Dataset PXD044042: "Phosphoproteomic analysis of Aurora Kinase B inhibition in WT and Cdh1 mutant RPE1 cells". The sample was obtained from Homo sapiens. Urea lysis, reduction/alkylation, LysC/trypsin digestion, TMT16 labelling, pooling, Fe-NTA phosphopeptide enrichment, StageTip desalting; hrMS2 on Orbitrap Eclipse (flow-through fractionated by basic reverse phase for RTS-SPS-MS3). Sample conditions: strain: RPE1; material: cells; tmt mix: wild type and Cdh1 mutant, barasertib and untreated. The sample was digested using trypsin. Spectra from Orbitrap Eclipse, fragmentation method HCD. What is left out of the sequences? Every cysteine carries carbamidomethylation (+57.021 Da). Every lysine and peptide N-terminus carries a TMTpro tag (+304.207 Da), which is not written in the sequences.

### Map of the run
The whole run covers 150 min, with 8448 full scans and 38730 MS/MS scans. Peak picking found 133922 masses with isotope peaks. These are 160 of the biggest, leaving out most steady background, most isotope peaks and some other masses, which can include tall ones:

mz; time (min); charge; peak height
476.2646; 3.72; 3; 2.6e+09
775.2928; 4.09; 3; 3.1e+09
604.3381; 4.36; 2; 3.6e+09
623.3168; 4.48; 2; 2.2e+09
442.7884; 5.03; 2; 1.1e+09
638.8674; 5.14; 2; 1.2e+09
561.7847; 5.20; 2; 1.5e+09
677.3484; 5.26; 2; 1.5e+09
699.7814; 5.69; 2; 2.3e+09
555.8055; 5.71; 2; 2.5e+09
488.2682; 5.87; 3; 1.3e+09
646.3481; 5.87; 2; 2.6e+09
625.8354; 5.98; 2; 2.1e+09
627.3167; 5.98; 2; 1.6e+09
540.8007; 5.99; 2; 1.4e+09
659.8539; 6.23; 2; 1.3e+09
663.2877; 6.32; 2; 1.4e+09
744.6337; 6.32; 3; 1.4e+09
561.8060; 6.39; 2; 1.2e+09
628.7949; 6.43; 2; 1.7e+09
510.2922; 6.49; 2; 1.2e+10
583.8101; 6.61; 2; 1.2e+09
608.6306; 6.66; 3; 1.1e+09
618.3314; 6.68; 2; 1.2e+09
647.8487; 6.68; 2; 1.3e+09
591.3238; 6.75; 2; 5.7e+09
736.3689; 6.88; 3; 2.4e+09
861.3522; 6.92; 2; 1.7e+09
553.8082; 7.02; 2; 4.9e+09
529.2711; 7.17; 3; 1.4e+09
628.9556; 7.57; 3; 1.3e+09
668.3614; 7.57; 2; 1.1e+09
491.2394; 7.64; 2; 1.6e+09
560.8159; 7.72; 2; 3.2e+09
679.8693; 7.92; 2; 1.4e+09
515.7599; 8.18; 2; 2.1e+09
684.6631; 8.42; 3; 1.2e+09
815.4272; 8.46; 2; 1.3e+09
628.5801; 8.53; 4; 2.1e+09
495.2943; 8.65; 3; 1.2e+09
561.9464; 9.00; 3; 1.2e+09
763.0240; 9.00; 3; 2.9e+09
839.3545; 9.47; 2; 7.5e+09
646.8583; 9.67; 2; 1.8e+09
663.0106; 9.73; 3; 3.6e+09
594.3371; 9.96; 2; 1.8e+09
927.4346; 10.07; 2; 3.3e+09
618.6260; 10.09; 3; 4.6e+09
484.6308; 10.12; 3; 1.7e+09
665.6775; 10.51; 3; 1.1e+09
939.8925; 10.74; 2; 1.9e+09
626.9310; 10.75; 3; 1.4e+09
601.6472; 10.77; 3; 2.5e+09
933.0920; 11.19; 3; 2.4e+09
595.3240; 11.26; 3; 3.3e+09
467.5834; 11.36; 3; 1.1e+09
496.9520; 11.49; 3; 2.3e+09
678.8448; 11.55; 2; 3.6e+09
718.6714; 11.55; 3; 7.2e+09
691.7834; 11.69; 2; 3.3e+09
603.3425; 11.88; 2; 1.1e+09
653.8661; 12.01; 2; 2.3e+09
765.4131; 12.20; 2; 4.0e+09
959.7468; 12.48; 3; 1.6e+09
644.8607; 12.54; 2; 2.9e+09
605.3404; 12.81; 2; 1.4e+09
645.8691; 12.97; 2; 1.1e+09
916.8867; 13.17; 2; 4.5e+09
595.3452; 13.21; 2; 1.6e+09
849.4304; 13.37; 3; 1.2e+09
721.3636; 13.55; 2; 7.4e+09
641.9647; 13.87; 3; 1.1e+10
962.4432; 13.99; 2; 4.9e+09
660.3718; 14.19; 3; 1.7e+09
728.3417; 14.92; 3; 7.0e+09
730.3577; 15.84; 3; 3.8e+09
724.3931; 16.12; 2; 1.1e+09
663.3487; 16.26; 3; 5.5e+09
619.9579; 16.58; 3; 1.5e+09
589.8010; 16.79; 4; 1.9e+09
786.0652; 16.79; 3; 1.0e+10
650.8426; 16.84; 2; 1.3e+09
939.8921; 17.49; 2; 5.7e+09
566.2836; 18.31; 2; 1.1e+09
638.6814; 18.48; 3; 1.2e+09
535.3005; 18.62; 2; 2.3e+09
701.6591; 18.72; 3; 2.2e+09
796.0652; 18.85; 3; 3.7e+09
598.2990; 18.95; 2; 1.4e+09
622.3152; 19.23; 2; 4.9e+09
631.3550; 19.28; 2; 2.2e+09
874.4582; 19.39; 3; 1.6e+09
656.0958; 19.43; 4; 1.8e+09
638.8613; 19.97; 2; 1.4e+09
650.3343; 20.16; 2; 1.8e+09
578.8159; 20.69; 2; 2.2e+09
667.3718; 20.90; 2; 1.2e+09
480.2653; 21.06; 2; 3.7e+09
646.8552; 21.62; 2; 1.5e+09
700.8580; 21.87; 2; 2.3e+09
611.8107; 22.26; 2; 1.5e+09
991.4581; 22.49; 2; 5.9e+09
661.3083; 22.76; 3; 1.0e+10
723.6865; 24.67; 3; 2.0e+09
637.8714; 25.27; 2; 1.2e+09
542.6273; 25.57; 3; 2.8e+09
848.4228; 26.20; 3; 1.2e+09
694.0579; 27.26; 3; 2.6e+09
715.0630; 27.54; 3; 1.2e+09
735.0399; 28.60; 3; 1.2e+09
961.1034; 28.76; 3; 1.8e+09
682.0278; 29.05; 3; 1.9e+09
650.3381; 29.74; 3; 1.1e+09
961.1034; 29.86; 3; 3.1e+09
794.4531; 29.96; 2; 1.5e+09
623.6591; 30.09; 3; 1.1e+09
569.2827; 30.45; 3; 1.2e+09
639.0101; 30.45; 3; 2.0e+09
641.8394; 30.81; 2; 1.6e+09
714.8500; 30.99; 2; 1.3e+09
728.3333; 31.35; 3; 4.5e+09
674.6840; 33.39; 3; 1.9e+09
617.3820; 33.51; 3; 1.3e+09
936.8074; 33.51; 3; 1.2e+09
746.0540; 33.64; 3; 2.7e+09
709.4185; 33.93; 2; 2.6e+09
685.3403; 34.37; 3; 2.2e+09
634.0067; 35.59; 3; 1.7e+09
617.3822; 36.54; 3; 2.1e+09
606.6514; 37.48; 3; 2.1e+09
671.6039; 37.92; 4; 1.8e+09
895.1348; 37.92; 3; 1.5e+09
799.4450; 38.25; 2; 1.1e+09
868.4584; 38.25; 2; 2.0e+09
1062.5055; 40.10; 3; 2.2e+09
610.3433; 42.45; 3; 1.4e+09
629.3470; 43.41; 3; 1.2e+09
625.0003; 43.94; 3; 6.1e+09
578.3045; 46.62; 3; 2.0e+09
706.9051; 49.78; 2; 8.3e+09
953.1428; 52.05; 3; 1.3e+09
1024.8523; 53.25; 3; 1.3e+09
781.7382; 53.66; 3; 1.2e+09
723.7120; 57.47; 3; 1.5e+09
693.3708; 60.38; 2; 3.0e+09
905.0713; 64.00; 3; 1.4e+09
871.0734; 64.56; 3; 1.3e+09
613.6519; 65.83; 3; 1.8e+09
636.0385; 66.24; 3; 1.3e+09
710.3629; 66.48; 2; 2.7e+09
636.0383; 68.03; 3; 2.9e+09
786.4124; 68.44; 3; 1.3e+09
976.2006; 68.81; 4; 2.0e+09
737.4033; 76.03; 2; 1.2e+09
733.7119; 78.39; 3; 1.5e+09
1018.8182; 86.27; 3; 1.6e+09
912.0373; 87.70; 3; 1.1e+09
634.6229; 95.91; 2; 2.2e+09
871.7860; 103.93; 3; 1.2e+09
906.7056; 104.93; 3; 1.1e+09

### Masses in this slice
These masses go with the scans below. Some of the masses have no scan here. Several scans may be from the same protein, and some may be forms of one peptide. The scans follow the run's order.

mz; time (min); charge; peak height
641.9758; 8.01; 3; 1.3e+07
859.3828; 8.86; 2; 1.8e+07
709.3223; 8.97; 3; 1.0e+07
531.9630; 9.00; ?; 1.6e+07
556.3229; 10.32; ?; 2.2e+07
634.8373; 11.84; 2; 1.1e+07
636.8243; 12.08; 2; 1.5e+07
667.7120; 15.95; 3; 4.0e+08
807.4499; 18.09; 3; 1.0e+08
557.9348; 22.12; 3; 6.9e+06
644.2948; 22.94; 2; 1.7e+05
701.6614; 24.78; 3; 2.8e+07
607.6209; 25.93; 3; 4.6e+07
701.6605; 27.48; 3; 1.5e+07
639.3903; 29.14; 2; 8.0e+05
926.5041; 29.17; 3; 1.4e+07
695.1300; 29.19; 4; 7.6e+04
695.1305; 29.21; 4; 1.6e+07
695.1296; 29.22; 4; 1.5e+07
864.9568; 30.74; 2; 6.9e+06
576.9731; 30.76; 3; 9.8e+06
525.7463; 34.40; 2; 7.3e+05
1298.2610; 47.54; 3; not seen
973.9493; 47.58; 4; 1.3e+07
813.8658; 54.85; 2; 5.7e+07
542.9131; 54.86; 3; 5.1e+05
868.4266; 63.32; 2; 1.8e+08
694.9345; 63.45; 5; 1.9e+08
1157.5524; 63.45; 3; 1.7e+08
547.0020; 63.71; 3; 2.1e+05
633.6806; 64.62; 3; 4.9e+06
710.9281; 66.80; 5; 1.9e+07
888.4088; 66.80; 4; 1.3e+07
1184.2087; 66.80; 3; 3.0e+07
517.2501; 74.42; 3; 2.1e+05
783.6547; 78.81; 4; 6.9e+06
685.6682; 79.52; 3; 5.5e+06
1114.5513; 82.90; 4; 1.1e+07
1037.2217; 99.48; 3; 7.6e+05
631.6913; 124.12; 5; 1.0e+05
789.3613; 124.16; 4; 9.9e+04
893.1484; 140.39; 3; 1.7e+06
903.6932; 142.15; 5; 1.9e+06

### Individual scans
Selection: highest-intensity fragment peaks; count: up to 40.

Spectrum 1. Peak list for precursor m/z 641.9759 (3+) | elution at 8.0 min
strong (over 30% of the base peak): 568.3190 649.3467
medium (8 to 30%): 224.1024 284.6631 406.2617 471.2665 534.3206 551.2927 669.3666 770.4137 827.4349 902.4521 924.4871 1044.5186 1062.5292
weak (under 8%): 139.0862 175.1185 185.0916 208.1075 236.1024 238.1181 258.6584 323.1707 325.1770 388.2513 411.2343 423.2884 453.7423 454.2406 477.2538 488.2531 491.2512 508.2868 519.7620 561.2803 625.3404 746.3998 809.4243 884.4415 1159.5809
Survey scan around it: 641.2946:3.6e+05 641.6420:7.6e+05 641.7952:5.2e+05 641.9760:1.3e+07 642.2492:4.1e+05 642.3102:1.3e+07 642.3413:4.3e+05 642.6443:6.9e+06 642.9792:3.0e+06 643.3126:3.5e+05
Candidate peptides:
- TQDPSS[+79.9663]PGTTPPQAR 80%
- TQDPS[+79.9663]SPGTTPPQAR 15%
Source protein: Chromatin assembly factor 1 subunit B (CHAF1B, Q13112)
Fragment matches, taking the likeliest candidate:
175.1185 y1
185.0916 int PS
284.6631 y5^2
323.1707 int PPQ
406.2617 b1
453.7423 y9-18^2
454.2406 y4-17
471.2665 y4
534.3206 b2
551.2927 y5-17
568.3190 y5
649.3467 b3
669.3666 y6
746.3998 b4
770.4137 y7
809.4243 y8-18
827.4349 y8
902.4521 b6-98
924.4871 y9

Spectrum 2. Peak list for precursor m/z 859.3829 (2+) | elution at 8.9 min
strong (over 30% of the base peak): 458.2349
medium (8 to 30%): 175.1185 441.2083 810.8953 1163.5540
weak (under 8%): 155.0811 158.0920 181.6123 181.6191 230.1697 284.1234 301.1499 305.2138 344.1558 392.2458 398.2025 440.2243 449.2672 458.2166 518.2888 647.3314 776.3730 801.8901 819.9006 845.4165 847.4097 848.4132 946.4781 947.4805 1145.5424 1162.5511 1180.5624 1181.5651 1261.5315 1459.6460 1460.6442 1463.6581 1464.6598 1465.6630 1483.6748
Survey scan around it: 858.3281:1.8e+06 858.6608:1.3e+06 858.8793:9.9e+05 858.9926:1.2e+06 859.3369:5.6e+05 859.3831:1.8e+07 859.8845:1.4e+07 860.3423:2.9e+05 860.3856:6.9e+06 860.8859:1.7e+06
Candidate peptides:
- SGS[+79.9663]EEAVTDPGER 99%
Source protein: Piezo-type mechanosensitive ion channel component 1 (PIEZO1, Q92508)
Fragment matches:
155.0811 int PG
158.0920 y1-17
175.1185 y1
284.1234 int PGE
305.2138 intact tag
344.1558 y3-17
392.2458 b1
440.2243 y4-18
441.2083 y4-17
449.2672 b2
458.2349 y4
518.2888 b3-98
647.3314 b4-98
776.3730 b5-98
847.4097 b6-98
848.4132 b6-98 13C
946.4781 b7-98
947.4805 b7-98 13C
1162.5511 b9-98

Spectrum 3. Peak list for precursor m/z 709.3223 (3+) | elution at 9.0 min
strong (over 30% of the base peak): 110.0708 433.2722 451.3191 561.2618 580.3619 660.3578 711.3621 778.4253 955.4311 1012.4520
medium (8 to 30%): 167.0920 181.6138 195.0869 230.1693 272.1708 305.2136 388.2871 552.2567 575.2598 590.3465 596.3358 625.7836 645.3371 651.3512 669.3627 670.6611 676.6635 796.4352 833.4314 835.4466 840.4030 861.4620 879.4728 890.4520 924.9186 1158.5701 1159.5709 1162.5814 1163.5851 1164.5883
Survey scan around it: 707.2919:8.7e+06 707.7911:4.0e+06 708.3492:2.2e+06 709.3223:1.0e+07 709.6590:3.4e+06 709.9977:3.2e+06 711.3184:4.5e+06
Candidate peptides:
- QYDEDGHTS[+79.9663]EEK 85%
- QYDEDGHT[+79.9663]SEEK 10%
Source protein: Kinesin light chain 4 (KLC4, Q9NSK0)
Fragment matches, taking the likeliest candidate:
110.0708 immonium H
167.0920 int GH-28
195.0869 int GH
305.2136 intact tag
433.2722 b1
451.3191 y1
575.2598 b7^2
580.3619 y2
596.3358 b2
625.7836 b8^2
676.6635 precursor-98^3
711.3621 b3
778.4253 y4-98
840.4030 b4
879.4728 y5-98
955.4311 b5
1012.4520 b6

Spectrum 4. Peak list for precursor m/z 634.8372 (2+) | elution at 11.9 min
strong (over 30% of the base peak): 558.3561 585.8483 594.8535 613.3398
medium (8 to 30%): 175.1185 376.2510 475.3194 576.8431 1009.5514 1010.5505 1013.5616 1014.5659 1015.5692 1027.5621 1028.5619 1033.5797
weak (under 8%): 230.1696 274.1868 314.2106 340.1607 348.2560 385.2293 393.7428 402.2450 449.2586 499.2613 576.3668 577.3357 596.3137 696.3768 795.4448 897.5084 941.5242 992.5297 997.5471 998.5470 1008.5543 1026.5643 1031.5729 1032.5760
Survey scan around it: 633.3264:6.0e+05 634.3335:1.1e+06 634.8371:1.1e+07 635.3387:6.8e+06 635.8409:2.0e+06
Candidate peptides:
- AVT[+79.9663]PNQVR 99%
Source protein: [F-actin]-monooxygenase MICAL1 (MICAL1, Q8TDZ2)
Fragment matches:
175.1185 y1
274.1868 y2
340.1607 int PNQ
348.2560 a1
376.2510 b1
402.2450 y3
475.3194 b2
499.2613 y4-17
558.3561 b3-98
585.8483 precursor-98^2
596.3137 y5-17
613.3398 y5
696.3768 y6-98
795.4448 y7-98
897.5084 b6-98

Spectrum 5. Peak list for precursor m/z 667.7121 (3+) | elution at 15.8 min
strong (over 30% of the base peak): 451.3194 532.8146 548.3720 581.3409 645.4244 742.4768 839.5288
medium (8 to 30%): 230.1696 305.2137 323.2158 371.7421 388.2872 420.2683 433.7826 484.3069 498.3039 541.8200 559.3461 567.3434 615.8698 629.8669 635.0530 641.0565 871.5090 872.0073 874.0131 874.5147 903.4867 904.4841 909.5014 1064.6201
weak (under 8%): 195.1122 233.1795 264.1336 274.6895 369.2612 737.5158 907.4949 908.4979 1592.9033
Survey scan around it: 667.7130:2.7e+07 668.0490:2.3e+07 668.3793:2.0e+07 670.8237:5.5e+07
Candidate peptides:
- KEES[+79.9663]PPPPK 99%
Source protein: RNA-binding protein 6 (RBM6, P78332)
Fragment matches:
195.1122 int PP
274.6895 y2^2
305.2137 intact tag
323.2158 y3^2
369.2612 b1^2
371.7421 y4^2
420.2683 y5^2
433.7826 b2^2
451.3194 y1
498.3039 b3^2
532.8146 b4-98^2
548.3720 y2
581.3409 b5-98^2
629.8669 b6-98^2
635.0530 precursor-98^3
645.4244 y3
737.5158 b1
742.4768 y4
839.5288 y5
1064.6201 b4-98

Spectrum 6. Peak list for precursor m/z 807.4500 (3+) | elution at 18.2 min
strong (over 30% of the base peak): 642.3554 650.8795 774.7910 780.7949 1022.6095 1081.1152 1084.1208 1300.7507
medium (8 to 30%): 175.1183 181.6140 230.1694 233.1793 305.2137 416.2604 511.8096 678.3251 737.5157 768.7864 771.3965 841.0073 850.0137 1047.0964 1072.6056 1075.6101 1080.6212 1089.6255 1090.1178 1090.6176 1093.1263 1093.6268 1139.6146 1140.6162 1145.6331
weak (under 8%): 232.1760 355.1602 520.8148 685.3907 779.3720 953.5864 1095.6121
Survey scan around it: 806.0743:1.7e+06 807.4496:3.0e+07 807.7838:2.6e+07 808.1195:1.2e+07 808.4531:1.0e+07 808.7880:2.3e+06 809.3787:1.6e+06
Candidate peptides: no peptide assigned

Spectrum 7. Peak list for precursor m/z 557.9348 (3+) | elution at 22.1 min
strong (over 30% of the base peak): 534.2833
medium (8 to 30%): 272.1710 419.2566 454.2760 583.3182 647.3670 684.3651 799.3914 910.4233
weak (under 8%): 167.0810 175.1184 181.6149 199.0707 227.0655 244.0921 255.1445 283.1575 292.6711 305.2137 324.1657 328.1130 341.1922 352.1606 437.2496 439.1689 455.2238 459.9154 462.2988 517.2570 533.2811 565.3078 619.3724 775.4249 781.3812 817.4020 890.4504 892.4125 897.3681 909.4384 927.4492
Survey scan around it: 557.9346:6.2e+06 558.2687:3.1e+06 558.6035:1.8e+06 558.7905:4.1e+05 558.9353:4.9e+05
Candidate peptides:
- NDLQDTEIS[+79.9663]PR 99%
Source protein: E3 ubiquitin-protein ligase RAD18 (RAD18, Q9NS91)
Fragment matches:
175.1184 y1
244.0921 int QD
255.1445 y2-17
272.1710 y2
305.2137 intact tag
341.1922 y3-98
419.2566 b1
439.1689 y3
454.2760 y4-98
517.2570 b2-17
534.2833 b2
583.3182 y5-98
619.3724 a3
647.3670 b3
684.3651 y6-98
775.4249 b4
799.3914 y7-98
890.4504 b5
897.3681 y7
927.4492 y8-98

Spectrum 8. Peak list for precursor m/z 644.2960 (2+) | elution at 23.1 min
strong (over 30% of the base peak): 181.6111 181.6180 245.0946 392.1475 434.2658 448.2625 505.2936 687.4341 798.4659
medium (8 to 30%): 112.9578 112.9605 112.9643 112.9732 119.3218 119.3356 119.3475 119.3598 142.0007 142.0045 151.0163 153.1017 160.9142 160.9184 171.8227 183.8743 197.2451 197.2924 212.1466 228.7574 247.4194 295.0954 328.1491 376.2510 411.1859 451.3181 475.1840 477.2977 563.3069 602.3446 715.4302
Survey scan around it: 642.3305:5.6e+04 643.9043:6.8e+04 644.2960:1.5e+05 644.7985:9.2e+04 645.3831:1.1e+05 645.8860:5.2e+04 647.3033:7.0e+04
Candidate peptides:
- AEPLT[+79.9663]PM[+15.9949]E 99%
Source protein: HMG box transcription factor BBX (BBX, Q8WY36)
Fragment matches:
295.0954 y2
328.1491 y3-64
376.2510 b1
392.1475 y3
475.1840 y4-98
477.2977 a2
505.2936 b2
602.3446 b3
687.4341 a4
715.4302 b4
798.4659 b5-98

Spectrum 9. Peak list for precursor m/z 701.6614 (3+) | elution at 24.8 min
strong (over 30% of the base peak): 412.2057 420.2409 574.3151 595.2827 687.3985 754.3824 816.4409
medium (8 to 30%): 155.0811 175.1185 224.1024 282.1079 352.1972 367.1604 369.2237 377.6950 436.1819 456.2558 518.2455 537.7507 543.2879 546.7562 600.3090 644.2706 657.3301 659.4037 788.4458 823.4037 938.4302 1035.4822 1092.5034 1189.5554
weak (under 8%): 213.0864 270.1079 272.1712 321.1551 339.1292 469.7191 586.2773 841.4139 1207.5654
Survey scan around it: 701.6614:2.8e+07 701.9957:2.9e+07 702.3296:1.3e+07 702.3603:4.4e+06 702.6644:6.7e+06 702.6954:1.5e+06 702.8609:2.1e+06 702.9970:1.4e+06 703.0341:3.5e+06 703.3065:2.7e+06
Candidate peptides:
- DPGLEPGPDS[+79.9663]PGGSSPPR 99%
Source protein: Piezo-type mechanosensitive ion channel component 1 (PIEZO1, Q92508)
Fragment matches:
155.0811 int PG
175.1185 y1
213.0864 int PD
270.1079 int GPD
272.1712 y2
352.1972 y3-17
367.1604 int PGPD
369.2237 y3
377.6950 y8^2
412.2057 y9-98^2
420.2409 b1
456.2558 y4
469.7191 y10-98^2
518.2455 y11-98^2
543.2879 y5
546.7562 y12-98^2
574.3151 b3
595.2827 y13-98^2
600.3090 y6
644.2706 y13^2
657.3301 y7
659.4037 a4
687.3985 b4
754.3824 y8
788.4458 a5
816.4409 b5
823.4037 y9-98
938.4302 y10-98
1035.4822 y11-98
1092.5034 y12-98
1189.5554 y13-98

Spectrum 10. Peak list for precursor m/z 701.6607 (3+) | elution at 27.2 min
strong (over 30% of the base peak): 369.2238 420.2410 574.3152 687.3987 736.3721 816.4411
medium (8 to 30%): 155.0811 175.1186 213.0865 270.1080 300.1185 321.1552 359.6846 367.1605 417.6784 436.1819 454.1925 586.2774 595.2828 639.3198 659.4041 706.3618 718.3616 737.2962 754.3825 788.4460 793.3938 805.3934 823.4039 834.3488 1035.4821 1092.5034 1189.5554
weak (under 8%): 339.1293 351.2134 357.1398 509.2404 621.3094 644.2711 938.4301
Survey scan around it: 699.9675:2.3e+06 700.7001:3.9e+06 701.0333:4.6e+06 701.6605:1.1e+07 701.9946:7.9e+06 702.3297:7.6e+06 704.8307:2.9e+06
Same precursor as scan 9, but 2 min later. A modification may sit on another residue here, which would move the fragments between the two sites. Shared peaks include scan 9's b1, b3, b4, b5, y1, y3 and y13^2.
Candidate peptides:
- DPGLEPGPDSPGGSS[+79.9663]PPR 85%
- DPGLEPGPDSPGGS[+79.9663]SPPR 10%
Source protein: Piezo-type mechanosensitive ion channel component 1 (PIEZO1, Q92508)
Fragment matches, taking the likeliest candidate:
155.0811 int PG
175.1186 y1
213.0865 int PD
270.1080 int GPD
300.1185 int PDS
351.2134 y3-18
357.1398 int GPDS
367.1605 int PGPD
369.2238 y3
417.6784 y8^2
420.2410 b1
454.1925 int PGPDS
574.3152 b3
595.2828 y13-98^2
639.3198 y7-98
644.2711 y13^2
659.4041 a4
687.3987 b4
736.3721 y8-98
737.2962 y7
788.4460 a5
816.4411 b5
823.4039 y9-98
834.3488 y8
938.4301 y10-98
1035.4821 y11-98
1092.5034 y12-98
1189.5554 y13-98

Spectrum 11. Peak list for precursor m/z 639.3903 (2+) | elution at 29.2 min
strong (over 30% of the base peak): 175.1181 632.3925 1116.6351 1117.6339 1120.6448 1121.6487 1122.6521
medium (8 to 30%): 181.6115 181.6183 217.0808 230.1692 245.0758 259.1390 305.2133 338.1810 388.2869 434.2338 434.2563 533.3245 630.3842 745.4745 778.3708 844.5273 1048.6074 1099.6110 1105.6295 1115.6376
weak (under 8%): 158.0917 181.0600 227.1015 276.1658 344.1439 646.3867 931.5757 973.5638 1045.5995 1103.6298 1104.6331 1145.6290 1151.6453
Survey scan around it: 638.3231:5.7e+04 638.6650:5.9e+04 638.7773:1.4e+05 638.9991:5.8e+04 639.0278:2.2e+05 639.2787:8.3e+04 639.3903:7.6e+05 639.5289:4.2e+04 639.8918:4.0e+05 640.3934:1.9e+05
Candidate peptides:
- EVVIVSATR 99%
Source protein: Acetyl-CoA acetyltransferase, mitochondrial (ACAT1, P24752)
Fragment matches:
158.0917 y1-17
175.1181 y1
259.1390 y2-17
276.1658 y2
305.2133 intact tag
434.2338 y4
434.2563 b1
533.3245 b2
630.3842 precursor-18^2
632.3925 b3
646.3867 y6
745.4745 b4
844.5273 y8
931.5757 b6

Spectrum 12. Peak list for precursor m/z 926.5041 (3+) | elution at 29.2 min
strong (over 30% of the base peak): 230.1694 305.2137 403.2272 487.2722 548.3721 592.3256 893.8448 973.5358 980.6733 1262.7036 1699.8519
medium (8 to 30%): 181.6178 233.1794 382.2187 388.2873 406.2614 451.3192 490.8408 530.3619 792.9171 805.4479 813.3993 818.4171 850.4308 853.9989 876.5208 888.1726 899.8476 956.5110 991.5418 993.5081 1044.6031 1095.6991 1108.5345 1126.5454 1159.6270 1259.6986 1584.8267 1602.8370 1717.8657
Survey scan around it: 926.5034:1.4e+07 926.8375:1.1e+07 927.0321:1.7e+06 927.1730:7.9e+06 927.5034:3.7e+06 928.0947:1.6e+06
Candidate peptides:
- TADGRVS[+79.9663]PAGGTLDDKPK 90%
Source protein: HMG box transcription factor BBX (BBX, Q8WY36)
Fragment matches:
305.2137 intact tag
403.2272 b5^2
406.2614 b1
451.3192 y1
487.2722 b7-98^2
490.8408 y3^2
530.3619 y2-18
548.3721 y2
592.3256 b3
792.9171 b14-98^2
805.4479 b5
850.4308 b15-98^2
853.9989 y11^2
893.8448 precursor-98^3
973.5358 b7-98
980.6733 y3
1044.6031 y15-98^2
1095.6991 y4
1584.8267 b14-98
1699.8519 b15-98

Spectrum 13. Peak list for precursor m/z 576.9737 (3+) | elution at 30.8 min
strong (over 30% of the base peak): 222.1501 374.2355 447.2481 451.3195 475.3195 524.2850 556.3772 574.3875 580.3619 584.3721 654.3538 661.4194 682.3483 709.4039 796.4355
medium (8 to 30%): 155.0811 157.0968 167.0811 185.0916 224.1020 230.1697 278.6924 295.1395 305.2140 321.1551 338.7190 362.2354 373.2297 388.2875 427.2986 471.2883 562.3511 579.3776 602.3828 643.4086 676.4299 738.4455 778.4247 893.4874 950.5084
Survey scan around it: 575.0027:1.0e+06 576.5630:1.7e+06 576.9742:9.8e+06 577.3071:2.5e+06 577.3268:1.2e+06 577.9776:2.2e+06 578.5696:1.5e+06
Candidate peptides:
- S[+79.9663]PLPGPSEEK 99%
Source protein: Chromatin assembly factor 1 subunit B (CHAF1B, Q13112)
Fragment matches:
155.0811 int PG
157.0968 int PS-28
167.0811 int PS-18
185.0916 int PS
305.2140 intact tag
447.2481 y5^2
451.3195 y1
471.2883 b2-98
524.2850 y7^2
562.3511 y2-18
580.3619 y2
584.3721 b3-98
654.3538 a3
682.3483 b3
709.4039 y3
738.4455 b5-98
778.4247 y4-18
796.4355 y4
893.4874 y5
950.5084 y6

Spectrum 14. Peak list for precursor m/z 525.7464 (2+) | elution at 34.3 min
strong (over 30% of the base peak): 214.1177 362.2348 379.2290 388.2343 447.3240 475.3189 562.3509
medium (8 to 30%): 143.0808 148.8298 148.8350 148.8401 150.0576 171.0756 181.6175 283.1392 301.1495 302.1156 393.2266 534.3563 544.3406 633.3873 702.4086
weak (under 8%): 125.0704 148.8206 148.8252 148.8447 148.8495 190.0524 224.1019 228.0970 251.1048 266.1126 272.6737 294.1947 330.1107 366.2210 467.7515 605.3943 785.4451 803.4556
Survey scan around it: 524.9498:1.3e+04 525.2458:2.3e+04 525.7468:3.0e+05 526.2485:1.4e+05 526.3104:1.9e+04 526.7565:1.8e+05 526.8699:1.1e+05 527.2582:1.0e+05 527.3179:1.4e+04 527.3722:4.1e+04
Candidate peptides:
- GLSAS[+79.9663]TM 85%
- GLSAST[+79.9663]M 5%
- GISAST[+79.9663]M 5%
Source protein: Kinesin light chain 4 (KLC4, Q9NSK0) (or a close relative)
Fragment matches, taking the likeliest candidate:
150.0576 y1
251.1048 y2
362.2348 b1
447.3240 a2
475.3189 b2
534.3563 a3
544.3406 b3-18
562.3509 b3
605.3943 a4
633.3873 b4
702.4086 b5-98
803.4556 b6-98

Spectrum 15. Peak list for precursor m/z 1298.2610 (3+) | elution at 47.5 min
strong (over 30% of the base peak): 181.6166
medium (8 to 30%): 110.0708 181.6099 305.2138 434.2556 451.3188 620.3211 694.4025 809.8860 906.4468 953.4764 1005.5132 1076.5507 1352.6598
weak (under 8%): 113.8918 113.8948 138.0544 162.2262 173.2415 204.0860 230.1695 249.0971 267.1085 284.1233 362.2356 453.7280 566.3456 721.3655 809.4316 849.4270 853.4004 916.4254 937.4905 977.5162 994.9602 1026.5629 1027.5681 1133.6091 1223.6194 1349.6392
Candidate peptides:
- EGETQGVAFEHESPADFQNSQS[+79.9663]PVQDQDK 80%
- EGETQGVAFEHESPADFQNS[+79.9663]QSPVQDQDK 20%
Source protein: RNA-binding protein 6 (RBM6, P78332)
Fragment matches, taking the likeliest candidate:
110.0708 immonium H
249.0971 int EH-18
267.1085 int EH
284.1233 int PAD
305.2138 intact tag
434.2556 b1
451.3188 y1
566.3456 y2
620.3211 b3
694.4025 y3
721.3655 b4
809.4316 y4
809.8860 b12^2
849.4270 b5
853.4004 b13^2
906.4468 b6
937.4905 y5
977.5162 a7
994.9602 b16^2
1005.5132 b7
1076.5507 b8
1133.6091 y7
1223.6194 b9
1352.6598 b10

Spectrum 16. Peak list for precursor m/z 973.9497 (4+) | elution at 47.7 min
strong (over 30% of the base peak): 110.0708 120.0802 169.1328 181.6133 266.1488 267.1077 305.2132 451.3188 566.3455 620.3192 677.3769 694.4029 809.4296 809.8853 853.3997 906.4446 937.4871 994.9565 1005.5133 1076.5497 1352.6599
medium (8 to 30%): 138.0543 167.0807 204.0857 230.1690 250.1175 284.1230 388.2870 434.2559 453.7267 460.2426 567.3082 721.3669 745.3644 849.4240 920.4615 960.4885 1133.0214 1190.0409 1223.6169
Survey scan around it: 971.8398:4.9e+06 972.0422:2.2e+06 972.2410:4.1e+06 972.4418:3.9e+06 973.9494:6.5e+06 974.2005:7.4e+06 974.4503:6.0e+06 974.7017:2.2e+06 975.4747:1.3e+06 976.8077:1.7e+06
Candidate peptides:
- EGETQGVAFEHESPADFQNSQS[+79.9663]PVQDQDK 70%
- EGETQGVAFEHESPADFQNS[+79.9663]QSPVQDQDK 30%
Source protein: RNA-binding protein 6 (RBM6, P78332)
Fragment matches, taking the likeliest candidate:
110.0708 immonium H
120.0802 immonium F
267.1077 int EH
284.1230 int PAD
305.2132 intact tag
434.2559 b1
451.3188 y1
460.2426 y5-18^2
566.3455 y2
567.3082 y7^2
620.3192 b3
677.3769 y3-17
694.4029 y3
721.3669 b4
745.3644 b11^2
809.4296 y4
809.8853 b12^2
849.4240 b5
853.3997 b13^2
906.4446 b6
920.4615 y5-17
937.4871 y5
994.9565 b16^2
1005.5133 b7
1076.5497 b8
1223.6169 b9
1352.6599 b10

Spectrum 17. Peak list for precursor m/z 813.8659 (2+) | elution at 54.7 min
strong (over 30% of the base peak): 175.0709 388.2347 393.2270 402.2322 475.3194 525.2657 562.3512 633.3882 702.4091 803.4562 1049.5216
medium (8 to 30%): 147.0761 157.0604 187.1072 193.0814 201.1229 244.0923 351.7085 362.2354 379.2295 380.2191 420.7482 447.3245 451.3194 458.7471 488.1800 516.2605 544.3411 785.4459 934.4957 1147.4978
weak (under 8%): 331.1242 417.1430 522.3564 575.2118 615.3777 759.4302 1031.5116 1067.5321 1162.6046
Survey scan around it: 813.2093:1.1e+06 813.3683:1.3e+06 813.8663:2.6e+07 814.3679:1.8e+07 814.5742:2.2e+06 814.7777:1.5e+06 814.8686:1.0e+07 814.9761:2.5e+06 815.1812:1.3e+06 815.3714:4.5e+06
Relative to scan 14, the neutral mass is about 576.24 Da heavier. Recurring here: scan 14's b1, b2, b3 and b4.
Candidate peptides:
- GLSAS[+79.9663]TMDLSSSS 95%
Source protein: Kinesin light chain 4 (KLC4, Q9NSK0)
Fragment matches:
175.0709 y2-18
193.0814 y2
201.1229 int LS
362.2354 b1
447.3245 a2
475.3194 b2
544.3411 b3-18
562.3512 b3
615.3777 b4-18
633.3882 b4
702.4091 b5-98
803.4562 b6-98
934.4957 b7-98
1049.5216 b8-98
1147.4978 b8
1162.6046 b9-98

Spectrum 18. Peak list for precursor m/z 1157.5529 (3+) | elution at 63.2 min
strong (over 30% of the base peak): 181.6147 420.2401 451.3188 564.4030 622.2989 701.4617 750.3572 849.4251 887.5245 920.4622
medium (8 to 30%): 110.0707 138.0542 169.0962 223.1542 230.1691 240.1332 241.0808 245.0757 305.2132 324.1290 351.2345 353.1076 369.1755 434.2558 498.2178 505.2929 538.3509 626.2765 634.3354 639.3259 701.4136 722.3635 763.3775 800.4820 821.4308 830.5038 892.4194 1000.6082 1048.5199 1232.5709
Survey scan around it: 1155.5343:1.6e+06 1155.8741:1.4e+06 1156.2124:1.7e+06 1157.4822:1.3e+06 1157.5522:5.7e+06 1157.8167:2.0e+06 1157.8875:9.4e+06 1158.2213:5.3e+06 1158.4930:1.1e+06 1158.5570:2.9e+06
Candidate peptides:
- DSDQVAQSDGEES[+79.9663]PAAEEQLLGEHIK 50%
- DSDQVAQS[+79.9663]DGEESPAAEEQLLGEHIK 40%
Source protein: Protein transport protein Sec31A (SEC31A, O94979)
Fragment matches, taking the likeliest candidate:
110.0707 immonium H
169.0962 int PA
240.1332 int PAA
305.2132 intact tag
324.1290 int GEH
351.2345 y3^2
369.1755 int PAAE
420.2401 b1
451.3188 y1
498.2178 int PAAEE
564.4030 y2
622.2989 b3
626.2765 int PAAEEQ
701.4617 y3
722.3635 a4
750.3572 b4
821.4308 a5
830.5038 y4
849.4251 b5
887.5245 y5
920.4622 b6
1000.6082 y6
1048.5199 b7
1232.5709 b9-18

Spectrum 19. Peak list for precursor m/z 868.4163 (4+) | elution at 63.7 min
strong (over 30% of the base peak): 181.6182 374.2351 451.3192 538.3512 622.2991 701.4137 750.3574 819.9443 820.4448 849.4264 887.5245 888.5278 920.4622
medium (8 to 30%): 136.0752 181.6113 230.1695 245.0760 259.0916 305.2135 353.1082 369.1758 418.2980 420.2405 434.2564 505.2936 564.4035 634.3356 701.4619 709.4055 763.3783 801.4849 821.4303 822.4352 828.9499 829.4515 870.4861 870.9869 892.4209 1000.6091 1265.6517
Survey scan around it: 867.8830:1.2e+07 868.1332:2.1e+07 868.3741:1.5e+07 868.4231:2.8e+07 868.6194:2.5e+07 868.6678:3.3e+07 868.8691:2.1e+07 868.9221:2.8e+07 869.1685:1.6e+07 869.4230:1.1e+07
Candidate peptides:
- DSDQVAQSDGEES[+79.9663]PAAEEQLLGEHIK 65%
- DSDQVAQS[+79.9663]DGEESPAAEEQLLGEHIK 25%
Source protein: Protein transport protein Sec31A (SEC31A, O94979)
Fragment matches, taking the likeliest candidate:
305.2135 intact tag
369.1758 int PAAE
420.2405 b1
451.3192 y1
564.4035 y2
622.2991 b3
701.4619 y3
750.3574 b4
821.4303 a5
849.4264 b5
887.5245 y5
888.5278 y5 13C
920.4622 b6
1000.6091 y6

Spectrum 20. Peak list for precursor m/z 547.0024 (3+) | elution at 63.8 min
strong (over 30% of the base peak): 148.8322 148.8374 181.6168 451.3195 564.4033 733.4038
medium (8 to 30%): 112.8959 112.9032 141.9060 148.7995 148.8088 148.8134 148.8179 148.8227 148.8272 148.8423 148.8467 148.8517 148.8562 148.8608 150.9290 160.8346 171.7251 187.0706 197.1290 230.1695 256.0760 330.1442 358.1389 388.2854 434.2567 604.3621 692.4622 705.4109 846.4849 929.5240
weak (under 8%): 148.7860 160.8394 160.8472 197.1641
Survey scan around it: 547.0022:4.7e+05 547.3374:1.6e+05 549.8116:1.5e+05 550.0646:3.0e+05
Candidate peptides:
- EIGELTQLK 98%
Source protein: Ras suppressor protein 1 (RSU1, Q15404)
Fragment matches:
434.2567 b1
451.3195 y1
564.4033 y2
604.3621 b3
692.4622 y3
705.4109 a4
733.4038 b4
846.4849 b5
929.5240 b6-18

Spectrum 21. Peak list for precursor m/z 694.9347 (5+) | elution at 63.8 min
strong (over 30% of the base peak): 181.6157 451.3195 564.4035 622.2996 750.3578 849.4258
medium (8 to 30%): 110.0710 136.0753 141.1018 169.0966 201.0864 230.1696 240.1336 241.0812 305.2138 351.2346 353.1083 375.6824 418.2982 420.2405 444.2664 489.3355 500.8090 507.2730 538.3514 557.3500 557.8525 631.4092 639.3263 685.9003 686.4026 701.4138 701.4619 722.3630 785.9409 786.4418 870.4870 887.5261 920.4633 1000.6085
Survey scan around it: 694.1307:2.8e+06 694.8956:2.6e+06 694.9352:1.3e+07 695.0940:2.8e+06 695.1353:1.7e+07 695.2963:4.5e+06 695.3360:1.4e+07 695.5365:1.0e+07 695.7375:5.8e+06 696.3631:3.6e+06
Candidate peptides:
- DSDQVAQSDGEES[+79.9663]PAAEEQLLGEHIK 70%
- DSDQVAQS[+79.9663]DGEESPAAEEQLLGEHIK 25%
Source protein: Protein transport protein Sec31A (SEC31A, O94979)
Fragment matches, taking the likeliest candidate:
110.0710 immonium H
141.1018 int PA-28
169.0966 int PA
201.0864 int AE
240.1336 int PAA
305.2138 intact tag
351.2346 y3^2
420.2405 b1
444.2664 y5^2
451.3195 y1
500.8090 y6^2
507.2730 b2
557.3500 y7^2
557.8525 y7^2 13C
564.4035 y2
622.2996 b3
685.9003 y9^2
686.4026 y9^2 13C
701.4619 y3
722.3630 a4
750.3578 b4
785.9409 y11^2
786.4418 y11^2 13C
849.4258 b5
887.5261 y5
920.4633 b6
1000.6085 y6

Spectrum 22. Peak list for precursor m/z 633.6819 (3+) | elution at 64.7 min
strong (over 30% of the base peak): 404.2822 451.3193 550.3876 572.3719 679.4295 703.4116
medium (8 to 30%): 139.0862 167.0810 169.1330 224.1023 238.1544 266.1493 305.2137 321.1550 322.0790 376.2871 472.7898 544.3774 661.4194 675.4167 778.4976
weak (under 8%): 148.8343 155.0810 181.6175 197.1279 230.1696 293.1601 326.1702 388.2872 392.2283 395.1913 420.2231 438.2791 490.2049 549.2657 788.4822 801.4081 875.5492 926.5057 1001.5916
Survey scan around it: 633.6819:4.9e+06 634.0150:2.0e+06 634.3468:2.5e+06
Candidate peptides:
- VPAMPGS[+79.9663]PVEVK 99%
Source protein: Protein CBFA2T2 (CBFA2T2, O43439)
Fragment matches:
155.0810 int PG
169.1330 int PV-28
197.1279 int PV
305.2137 intact tag
322.0790 int PGS[+79.9663]
326.1702 int PVE
376.2871 a1
404.2822 b1
438.2791 y5^2
451.3193 y1
472.7898 y6-98^2
544.3774 a3
550.3876 y2
572.3719 b3
661.4194 y3-18
675.4167 a4
679.4295 y3
703.4116 b4
778.4976 y4
875.5492 y5
926.5057 b7-98
1001.5916 y7-98

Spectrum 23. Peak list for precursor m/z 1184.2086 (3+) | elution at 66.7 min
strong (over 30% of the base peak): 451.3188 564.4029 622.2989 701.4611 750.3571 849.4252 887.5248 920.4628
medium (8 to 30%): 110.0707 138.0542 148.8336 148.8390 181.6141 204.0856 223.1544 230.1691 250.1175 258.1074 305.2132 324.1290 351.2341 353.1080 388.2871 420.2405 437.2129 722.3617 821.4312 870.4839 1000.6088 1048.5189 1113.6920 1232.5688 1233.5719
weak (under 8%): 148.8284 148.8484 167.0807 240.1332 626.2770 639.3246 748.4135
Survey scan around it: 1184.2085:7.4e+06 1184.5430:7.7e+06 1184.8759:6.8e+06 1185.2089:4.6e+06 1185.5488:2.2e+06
Candidate peptides:
- DSDQVAQS[+79.9663]DGEES[+79.9663]PAAEEQLLGEHIK 99%
Source protein: Protein transport protein Sec31A (SEC31A, O94979)
Fragment matches:
110.0707 immonium H
240.1332 int PAA
258.1074 int EQ
305.2132 intact tag
324.1290 int GEH
351.2341 y3^2
420.2405 b1
437.2129 int LGEH
451.3188 y1
564.4029 y2
622.2989 b3
626.2770 int PAAEEQ
701.4611 y3
722.3617 a4
750.3571 b4
821.4312 a5
849.4252 b5
887.5248 y5
920.4628 b6
1000.6088 y6
1048.5189 b7
1113.6920 y7
1232.5688 b9-98
1233.5719 b9-98 13C

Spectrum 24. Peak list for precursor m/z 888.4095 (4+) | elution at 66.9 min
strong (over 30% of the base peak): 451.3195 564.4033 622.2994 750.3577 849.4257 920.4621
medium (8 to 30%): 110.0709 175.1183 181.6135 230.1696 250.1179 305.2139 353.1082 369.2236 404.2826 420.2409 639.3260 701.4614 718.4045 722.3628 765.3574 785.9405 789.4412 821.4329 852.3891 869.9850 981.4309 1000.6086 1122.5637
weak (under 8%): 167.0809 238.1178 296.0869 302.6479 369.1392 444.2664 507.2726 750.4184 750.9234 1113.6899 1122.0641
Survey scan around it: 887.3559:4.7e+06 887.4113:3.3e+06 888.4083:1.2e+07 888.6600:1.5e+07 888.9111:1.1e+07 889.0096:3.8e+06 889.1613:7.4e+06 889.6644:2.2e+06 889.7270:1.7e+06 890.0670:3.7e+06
Same neutral mass as scan 23, at another charge and at about the same time. Recurring here: scan 23's b4, b5, b6, y1, y2, y3, y6 and y7.
Candidate peptides:
- DSDQVAQS[+79.9663]DGEES[+79.9663]PAAEEQLLGEHIK 99%
Source protein: Protein transport protein Sec31A (SEC31A, O94979)
Fragment matches:
110.0709 immonium H
305.2139 intact tag
420.2409 b1
444.2664 y5^2
451.3195 y1
507.2726 b2
564.4033 y2
622.2994 b3
701.4614 y3
722.3628 a4
750.3577 b4
750.4184 y10^2
750.9234 y10^2 13C
785.9405 y11^2
821.4329 a5
849.4257 b5
869.9850 y13^2
920.4621 b6
1000.6086 y6
1113.6899 y7

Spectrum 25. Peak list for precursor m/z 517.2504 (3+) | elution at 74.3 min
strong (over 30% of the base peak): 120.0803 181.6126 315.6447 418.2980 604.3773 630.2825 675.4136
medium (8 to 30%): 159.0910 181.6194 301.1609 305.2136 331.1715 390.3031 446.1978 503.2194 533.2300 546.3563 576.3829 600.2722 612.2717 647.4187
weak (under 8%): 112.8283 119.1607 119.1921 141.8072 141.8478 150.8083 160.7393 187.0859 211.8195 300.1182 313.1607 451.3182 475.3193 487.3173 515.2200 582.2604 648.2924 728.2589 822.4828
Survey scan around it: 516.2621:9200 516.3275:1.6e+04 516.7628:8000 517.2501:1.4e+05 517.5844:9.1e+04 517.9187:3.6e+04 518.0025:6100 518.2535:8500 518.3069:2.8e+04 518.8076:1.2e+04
Candidate peptides:
- LWAFPSDS[+79.9663]SR 50%
- LWAFPSDSS[+79.9663]R 45%
Source protein: HMG box transcription factor BBX (BBX, Q8WY36)
Fragment matches, taking the likeliest candidate:
120.0803 immonium F
159.0910 immonium W
300.1182 int PSD
305.2136 intact tag
315.6447 y6-98^2
331.1715 y3-98
390.3031 a1
418.2980 b1
446.1978 y4-98
533.2300 y5-98
576.3829 a2
604.3773 b2
630.2825 y6-98
647.4187 a3
675.4136 b3
728.2589 y6
822.4828 b4

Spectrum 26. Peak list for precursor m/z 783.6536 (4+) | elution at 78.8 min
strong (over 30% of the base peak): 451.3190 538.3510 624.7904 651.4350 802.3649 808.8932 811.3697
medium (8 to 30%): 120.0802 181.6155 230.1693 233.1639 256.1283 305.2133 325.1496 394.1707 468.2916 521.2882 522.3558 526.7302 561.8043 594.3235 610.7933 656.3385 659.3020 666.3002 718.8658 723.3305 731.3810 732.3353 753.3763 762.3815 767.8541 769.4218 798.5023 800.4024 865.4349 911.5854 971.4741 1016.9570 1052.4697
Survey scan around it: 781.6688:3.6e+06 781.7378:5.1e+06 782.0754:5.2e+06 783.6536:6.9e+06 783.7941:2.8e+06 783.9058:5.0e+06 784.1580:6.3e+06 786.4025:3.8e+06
Candidate peptides:
- SMAHS[+79.9663]PGPVSQASPGTSSAVLFLSK 99%
Source protein: [F-actin]-monooxygenase MICAL1 (MICAL1, Q8TDZ2)
Fragment matches:
120.0802 immonium F
256.1283 int ASP
305.2133 intact tag
451.3190 y1
526.7302 b7^2
538.3510 y2
594.3235 b3
624.7904 b9^2
651.4350 y3
659.3020 b10-18^2
718.8658 b12-98^2
723.3305 b11-18^2
731.3810 b4
732.3353 b11^2
762.3815 b13-98^2
767.8541 b12^2
798.5023 y4
800.4024 b5-98
802.3649 b13-18^2
811.3697 b13^2
911.5854 y5
1016.9570 b18-18^2

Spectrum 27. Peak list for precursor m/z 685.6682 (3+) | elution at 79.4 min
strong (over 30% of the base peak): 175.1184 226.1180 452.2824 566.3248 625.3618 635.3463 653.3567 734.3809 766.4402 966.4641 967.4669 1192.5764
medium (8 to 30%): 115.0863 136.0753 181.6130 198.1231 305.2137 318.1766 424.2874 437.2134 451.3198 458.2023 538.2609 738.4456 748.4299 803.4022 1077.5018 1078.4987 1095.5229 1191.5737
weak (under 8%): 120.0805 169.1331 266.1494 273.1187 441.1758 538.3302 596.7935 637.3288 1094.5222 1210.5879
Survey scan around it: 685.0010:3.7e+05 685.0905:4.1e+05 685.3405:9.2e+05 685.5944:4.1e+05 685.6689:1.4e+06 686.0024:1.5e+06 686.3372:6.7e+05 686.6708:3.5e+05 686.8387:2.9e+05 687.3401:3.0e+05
Candidate peptides:
- FNSLPQYS[+79.9663]PVTFDR 99%
Source protein: HMG box transcription factor BBX (BBX, Q8WY36)
Fragment matches:
120.0805 immonium F
136.0753 immonium Y
175.1184 y1
198.1231 int PQ-28
226.1180 int PQ
273.1187 y2-17
305.2137 intact tag
424.2874 a1
437.2134 y3
452.2824 b1
538.2609 y4
538.3302 a2
566.3248 b2
625.3618 a3
635.3463 b3-18
637.3288 y5
653.3567 b3
734.3809 y6
738.4456 a4
748.4299 b4-18
766.4402 b4
803.4022 y7-98
966.4641 y8-98
967.4669 y8-98 13C
1094.5222 y9-98
1191.5737 y10-98

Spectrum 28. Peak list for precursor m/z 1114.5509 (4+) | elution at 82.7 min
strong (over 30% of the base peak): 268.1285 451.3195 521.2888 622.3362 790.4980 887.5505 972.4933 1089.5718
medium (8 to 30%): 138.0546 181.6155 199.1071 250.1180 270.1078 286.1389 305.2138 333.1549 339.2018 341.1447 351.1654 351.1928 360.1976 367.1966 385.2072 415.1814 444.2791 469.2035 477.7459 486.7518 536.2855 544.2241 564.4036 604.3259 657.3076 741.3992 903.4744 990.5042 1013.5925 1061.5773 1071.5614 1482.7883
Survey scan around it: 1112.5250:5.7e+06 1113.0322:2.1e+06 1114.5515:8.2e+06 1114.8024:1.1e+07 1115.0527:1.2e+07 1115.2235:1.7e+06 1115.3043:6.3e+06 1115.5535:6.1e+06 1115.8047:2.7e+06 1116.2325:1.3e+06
Candidate peptides:
- TDTPPSSVPTSVISTPSTEEIQSETPGDAQGS[+79.9663]PPELK 90%
Source protein: Chromatin assembly factor 1 subunit B (CHAF1B, Q13112)
Fragment matches:
199.1071 int TP
268.1285 int PTS-18
270.1078 int PGD
286.1389 int PTS
305.2138 intact tag
341.1447 int PGDA
385.2072 int SVPT
415.1814 int PSTE
444.2791 y5^2
451.3195 y1
469.2035 int PGDAQ
521.2888 b2
544.2241 int PSTEE
564.4036 y2
604.3259 b3-18
622.3362 b3
657.3076 int PSTEEI
741.3992 y12-98^2
790.4980 y4
887.5505 y5
903.4744 b6
972.4933 b7-18
990.5042 b7
1013.5925 y7-98
1061.5773 a8
1071.5614 b8-18
1089.5718 b8

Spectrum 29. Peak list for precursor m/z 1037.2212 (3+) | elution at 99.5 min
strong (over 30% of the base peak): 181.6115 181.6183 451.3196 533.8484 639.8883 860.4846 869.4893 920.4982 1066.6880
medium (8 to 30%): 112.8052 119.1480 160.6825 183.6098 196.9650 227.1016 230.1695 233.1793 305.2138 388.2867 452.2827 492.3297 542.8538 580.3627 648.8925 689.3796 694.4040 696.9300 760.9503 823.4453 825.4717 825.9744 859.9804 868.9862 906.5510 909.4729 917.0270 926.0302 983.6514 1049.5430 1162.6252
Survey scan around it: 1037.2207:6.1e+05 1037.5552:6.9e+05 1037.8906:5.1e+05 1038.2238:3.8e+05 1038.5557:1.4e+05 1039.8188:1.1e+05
Candidate peptides:
- FKVT[+79.9663]PDIEESLLEPENEK 99%
Source protein: Scaffold attachment factor B2 (SAFB2, Q14151)
Fragment matches:
227.1016 int EP
305.2138 intact tag
451.3196 y1
452.2827 b1
492.3297 b3^2
533.8484 b4-98^2
580.3627 y2
639.8883 b6-98^2
694.4040 y3
760.9503 b8-98^2
823.4453 y4
825.4717 b9-98^2
825.9744 b9-98^2 13C
868.9862 b10-98^2
869.4893 b10-98^2 13C
920.4982 y5
983.6514 b3
1049.5430 y6
1066.6880 b4-98
1162.6252 y7

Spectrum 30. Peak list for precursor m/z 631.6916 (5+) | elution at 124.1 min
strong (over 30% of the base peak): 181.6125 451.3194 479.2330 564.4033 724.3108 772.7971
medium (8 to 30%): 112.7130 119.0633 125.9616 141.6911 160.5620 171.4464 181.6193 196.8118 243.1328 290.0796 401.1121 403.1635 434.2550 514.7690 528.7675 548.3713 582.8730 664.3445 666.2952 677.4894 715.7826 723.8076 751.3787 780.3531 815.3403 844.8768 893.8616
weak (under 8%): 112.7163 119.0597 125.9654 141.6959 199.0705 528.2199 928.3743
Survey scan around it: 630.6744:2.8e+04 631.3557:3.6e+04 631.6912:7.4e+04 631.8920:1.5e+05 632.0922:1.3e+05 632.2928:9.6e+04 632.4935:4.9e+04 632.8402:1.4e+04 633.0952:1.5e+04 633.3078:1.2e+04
Candidate peptides:
- ETESHS[+79.9663]VCDDIECELECLLK 85%
- ETES[+79.9663]HSVCDDIECELECLLK 10%
Source protein: Centrosomal protein CEP57L1 (CEP57L1, Q8IYX8)
Fragment matches, taking the likeliest candidate:
243.1328 int IE
290.0796 int EC
403.1635 int IEC
434.2550 b1
451.3194 y1
479.2330 b6-98^2
528.2199 b6^2
528.7675 b7-98^2
564.4033 y2
664.3445 b3
666.2952 b9-98^2
677.4894 y3
723.8076 b10-98^2
724.3108 b10-98^2 13C
751.3787 b4
772.7971 b10^2
780.3531 b11-98^2
844.8768 b12-98^2
893.8616 b12^2

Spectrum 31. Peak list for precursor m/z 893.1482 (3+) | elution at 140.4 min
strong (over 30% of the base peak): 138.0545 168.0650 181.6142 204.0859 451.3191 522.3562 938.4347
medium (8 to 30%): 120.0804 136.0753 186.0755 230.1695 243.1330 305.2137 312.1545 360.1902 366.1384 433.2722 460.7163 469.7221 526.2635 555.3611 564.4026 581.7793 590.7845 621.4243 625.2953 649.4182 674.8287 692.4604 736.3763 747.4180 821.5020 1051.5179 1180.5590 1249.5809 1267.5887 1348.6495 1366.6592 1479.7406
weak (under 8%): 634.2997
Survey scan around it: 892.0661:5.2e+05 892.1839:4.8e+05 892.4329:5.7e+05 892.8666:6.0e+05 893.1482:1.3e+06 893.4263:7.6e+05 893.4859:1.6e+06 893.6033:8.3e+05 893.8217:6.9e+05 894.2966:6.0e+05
Candidate peptides:
- QSSESDIESVIYTIEAVAK 99%
Source protein: HMG box transcription factor BBX (BBX, Q8WY36)
Fragment matches:
136.0753 immonium Y
243.1330 int IE
305.2137 intact tag
433.2722 b1
451.3191 y1
522.3562 y2
621.4243 y3
692.4604 y4
736.3763 b4
821.5020 y5
938.4347 b6
1051.5179 b7
1180.5590 b8
1249.5809 b9-18
1267.5887 b9
1348.6495 b10-18
1366.6592 b10
1479.7406 b11

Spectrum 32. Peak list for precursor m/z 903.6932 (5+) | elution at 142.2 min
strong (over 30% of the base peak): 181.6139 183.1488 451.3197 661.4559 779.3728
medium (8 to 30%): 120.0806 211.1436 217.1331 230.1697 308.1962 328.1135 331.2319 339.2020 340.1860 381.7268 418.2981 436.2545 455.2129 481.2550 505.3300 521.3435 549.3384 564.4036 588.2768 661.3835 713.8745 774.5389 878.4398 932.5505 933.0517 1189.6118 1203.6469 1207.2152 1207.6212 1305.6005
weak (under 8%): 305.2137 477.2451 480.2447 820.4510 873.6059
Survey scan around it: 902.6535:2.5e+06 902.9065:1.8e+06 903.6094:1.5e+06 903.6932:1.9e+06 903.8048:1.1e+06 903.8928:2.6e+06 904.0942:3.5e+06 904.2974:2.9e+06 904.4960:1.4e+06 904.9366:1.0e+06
Candidate peptides:
- LSSS[+79.9663]FGNLDPFGTGQPLPPLQIPQQTAQHSIVLPLK 50%
- LSS[+79.9663]SFGNLDPFGTGQPLPPLQIPQQTAQHSIVLPLK 40%
Source protein: Protein transport protein Sec31A (SEC31A, O94979)
Fragment matches, taking the likeliest candidate:
120.0806 immonium F
183.1488 int PL-28
211.1436 int PL
305.2137 intact tag
308.1962 int PLP
331.2319 y3^2
339.2020 int QPL
418.2981 b1
436.2545 int QPLP
451.3197 y1
505.3300 b2
549.3384 int PPLQI
564.4036 y2
588.2768 int PFGTGQ
661.3835 b4-98
661.4559 y3
774.5389 y4
873.6059 y5
932.5505 y14^2
933.0517 y14^2 13C
1207.6212 b9-98
1305.6005 b9

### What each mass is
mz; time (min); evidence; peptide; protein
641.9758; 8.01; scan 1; TQDPSS[+79.9663]PGTTPPQAR (site uncertain); CHAF1B
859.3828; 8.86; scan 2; SGS[+79.9663]EEAVTDPGER; PIEZO1
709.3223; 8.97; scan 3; QYDEDGHTS[+79.9663]EEK (site uncertain); KLC4
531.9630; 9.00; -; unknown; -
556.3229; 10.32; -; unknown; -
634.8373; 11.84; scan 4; AVT[+79.9663]PNQVR; MICAL1
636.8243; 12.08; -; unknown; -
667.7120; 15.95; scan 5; KEES[+79.9663]PPPPK; RBM6
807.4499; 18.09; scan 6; unknown; -
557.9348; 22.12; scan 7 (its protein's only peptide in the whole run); NDLQDTEIS[+79.9663]PR; RAD18 (rests on one peptide)
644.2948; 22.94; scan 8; AEPLT[+79.9663]PM[+15.9949]E; BBX
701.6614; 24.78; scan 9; DPGLEPGPDS[+79.9663]PGGSSPPR; PIEZO1
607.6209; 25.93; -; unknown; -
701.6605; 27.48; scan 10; DPGLEPGPDSPGGSS[+79.9663]PPR (site uncertain); PIEZO1
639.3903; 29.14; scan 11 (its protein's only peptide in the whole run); EVVIVSATR; ACAT1 (rests on one peptide)
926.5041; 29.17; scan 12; TADGRVS[+79.9663]PAGGTLDDKPK; BBX
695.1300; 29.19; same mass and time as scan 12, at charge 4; TADGRVS[+79.9663]PAGGTLDDKPK; BBX
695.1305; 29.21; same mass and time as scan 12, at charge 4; TADGRVS[+79.9663]PAGGTLDDKPK; BBX
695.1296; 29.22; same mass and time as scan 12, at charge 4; TADGRVS[+79.9663]PAGGTLDDKPK; BBX
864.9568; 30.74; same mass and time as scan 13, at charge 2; S[+79.9663]PLPGPSEEK; CHAF1B
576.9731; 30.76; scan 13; S[+79.9663]PLPGPSEEK; CHAF1B
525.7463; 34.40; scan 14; GLSAS[+79.9663]TM (site uncertain); KLC4 (or a close relative)
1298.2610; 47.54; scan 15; EGETQGVAFEHESPADFQNSQS[+79.9663]PVQDQDK (site uncertain); RBM6
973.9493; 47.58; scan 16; EGETQGVAFEHESPADFQNSQS[+79.9663]PVQDQDK (site uncertain); RBM6
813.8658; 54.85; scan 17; GLSAS[+79.9663]TMDLSSSS; KLC4
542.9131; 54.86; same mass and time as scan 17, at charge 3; GLSAS[+79.9663]TMDLSSSS; KLC4
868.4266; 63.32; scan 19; DSDQVAQSDGEES[+79.9663]PAAEEQLLGEHIK (site uncertain); SEC31A
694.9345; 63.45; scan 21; DSDQVAQSDGEES[+79.9663]PAAEEQLLGEHIK (site uncertain); SEC31A
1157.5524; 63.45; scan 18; DSDQVAQSDGEES[+79.9663]PAAEEQLLGEHIK (site uncertain); SEC31A
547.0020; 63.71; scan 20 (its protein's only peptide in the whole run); EIGELTQLK; RSU1 (rests on one peptide)
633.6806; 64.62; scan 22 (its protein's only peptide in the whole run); VPAMPGS[+79.9663]PVEVK; CBFA2T2 (rests on one peptide)
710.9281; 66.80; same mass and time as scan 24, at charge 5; DSDQVAQS[+79.9663]DGEES[+79.9663]PAAEEQLLGEHIK; SEC31A
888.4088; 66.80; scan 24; DSDQVAQS[+79.9663]DGEES[+79.9663]PAAEEQLLGEHIK; SEC31A
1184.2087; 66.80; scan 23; DSDQVAQS[+79.9663]DGEES[+79.9663]PAAEEQLLGEHIK; SEC31A
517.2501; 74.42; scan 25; LWAFPSDS[+79.9663]SR (site uncertain); BBX
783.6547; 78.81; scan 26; SMAHS[+79.9663]PGPVSQASPGTSSAVLFLSK; MICAL1
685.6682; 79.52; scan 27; FNSLPQYS[+79.9663]PVTFDR; BBX
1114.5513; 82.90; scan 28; TDTPPSSVPTSVISTPSTEEIQSETPGDAQGS[+79.9663]PPELK; CHAF1B
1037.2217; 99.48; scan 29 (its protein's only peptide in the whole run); FKVT[+79.9663]PDIEESLLEPENEK; SAFB2 (rests on one peptide)
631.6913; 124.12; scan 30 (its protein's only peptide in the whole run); ETESHS[+79.9663]VCDDIECELECLLK (site uncertain); CEP57L1 (rests on one peptide)
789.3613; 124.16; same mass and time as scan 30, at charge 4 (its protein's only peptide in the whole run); ETESHS[+79.9663]VCDDIECELECLLK (site uncertain); CEP57L1 (rests on one peptide)
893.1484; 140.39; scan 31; QSSESDIESVIYTIEAVAK; BBX
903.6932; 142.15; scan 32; LSSS[+79.9663]FGNLDPFGTGQPLPPLQIPQQTAQHSIVLPLK (site uncertain); SEC31A

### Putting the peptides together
- Scans 1, 13 and 28: 3 peptides of Chromatin assembly factor 1 subunit B (CHAF1B, Q13112). These scans cover residues 424-438, 458-467 and 507-543 of its 559 residues.
- Scans 2, 9 and 10: 2 peptides of Piezo-type mechanosensitive ion channel component 1 (PIEZO1, Q92508). These scans cover residues 1382-1399 and 1619-1631 of its 2521 residues.
- Scans 3, 14 and 17: 3 peptides of Kinesin light chain 4 (KLC4, Q9NSK0). These scans cover residues 155-166 and 607-619 of its 619 residues. 1 of the peptides could also come from a close relative.
- Scans 4 and 26: 2 peptides of [F-actin]-monooxygenase MICAL1 (MICAL1, Q8TDZ2). These scans cover residues 473-480 and 613-637 of its 1067 residues.
- Scans 5, 15 and 16: 2 peptides of RNA-binding protein 6 (RBM6, P78332). These scans cover residues 341-369 and 888-896 of its 1123 residues.
- Scans 8, 12, 25, 27 and 31: 5 peptides of HMG box transcription factor BBX (BBX, Q8WY36). These scans cover residues 170-179, 477-495, 574-581, 697-710 and 838-855 of its 941 residues.
- Scans 18, 19, 21, 23, 24 and 32: 2 peptides of Protein transport protein Sec31A (SEC31A, O94979). These scans cover residues 349-384 and 520-545 of its 1220 residues.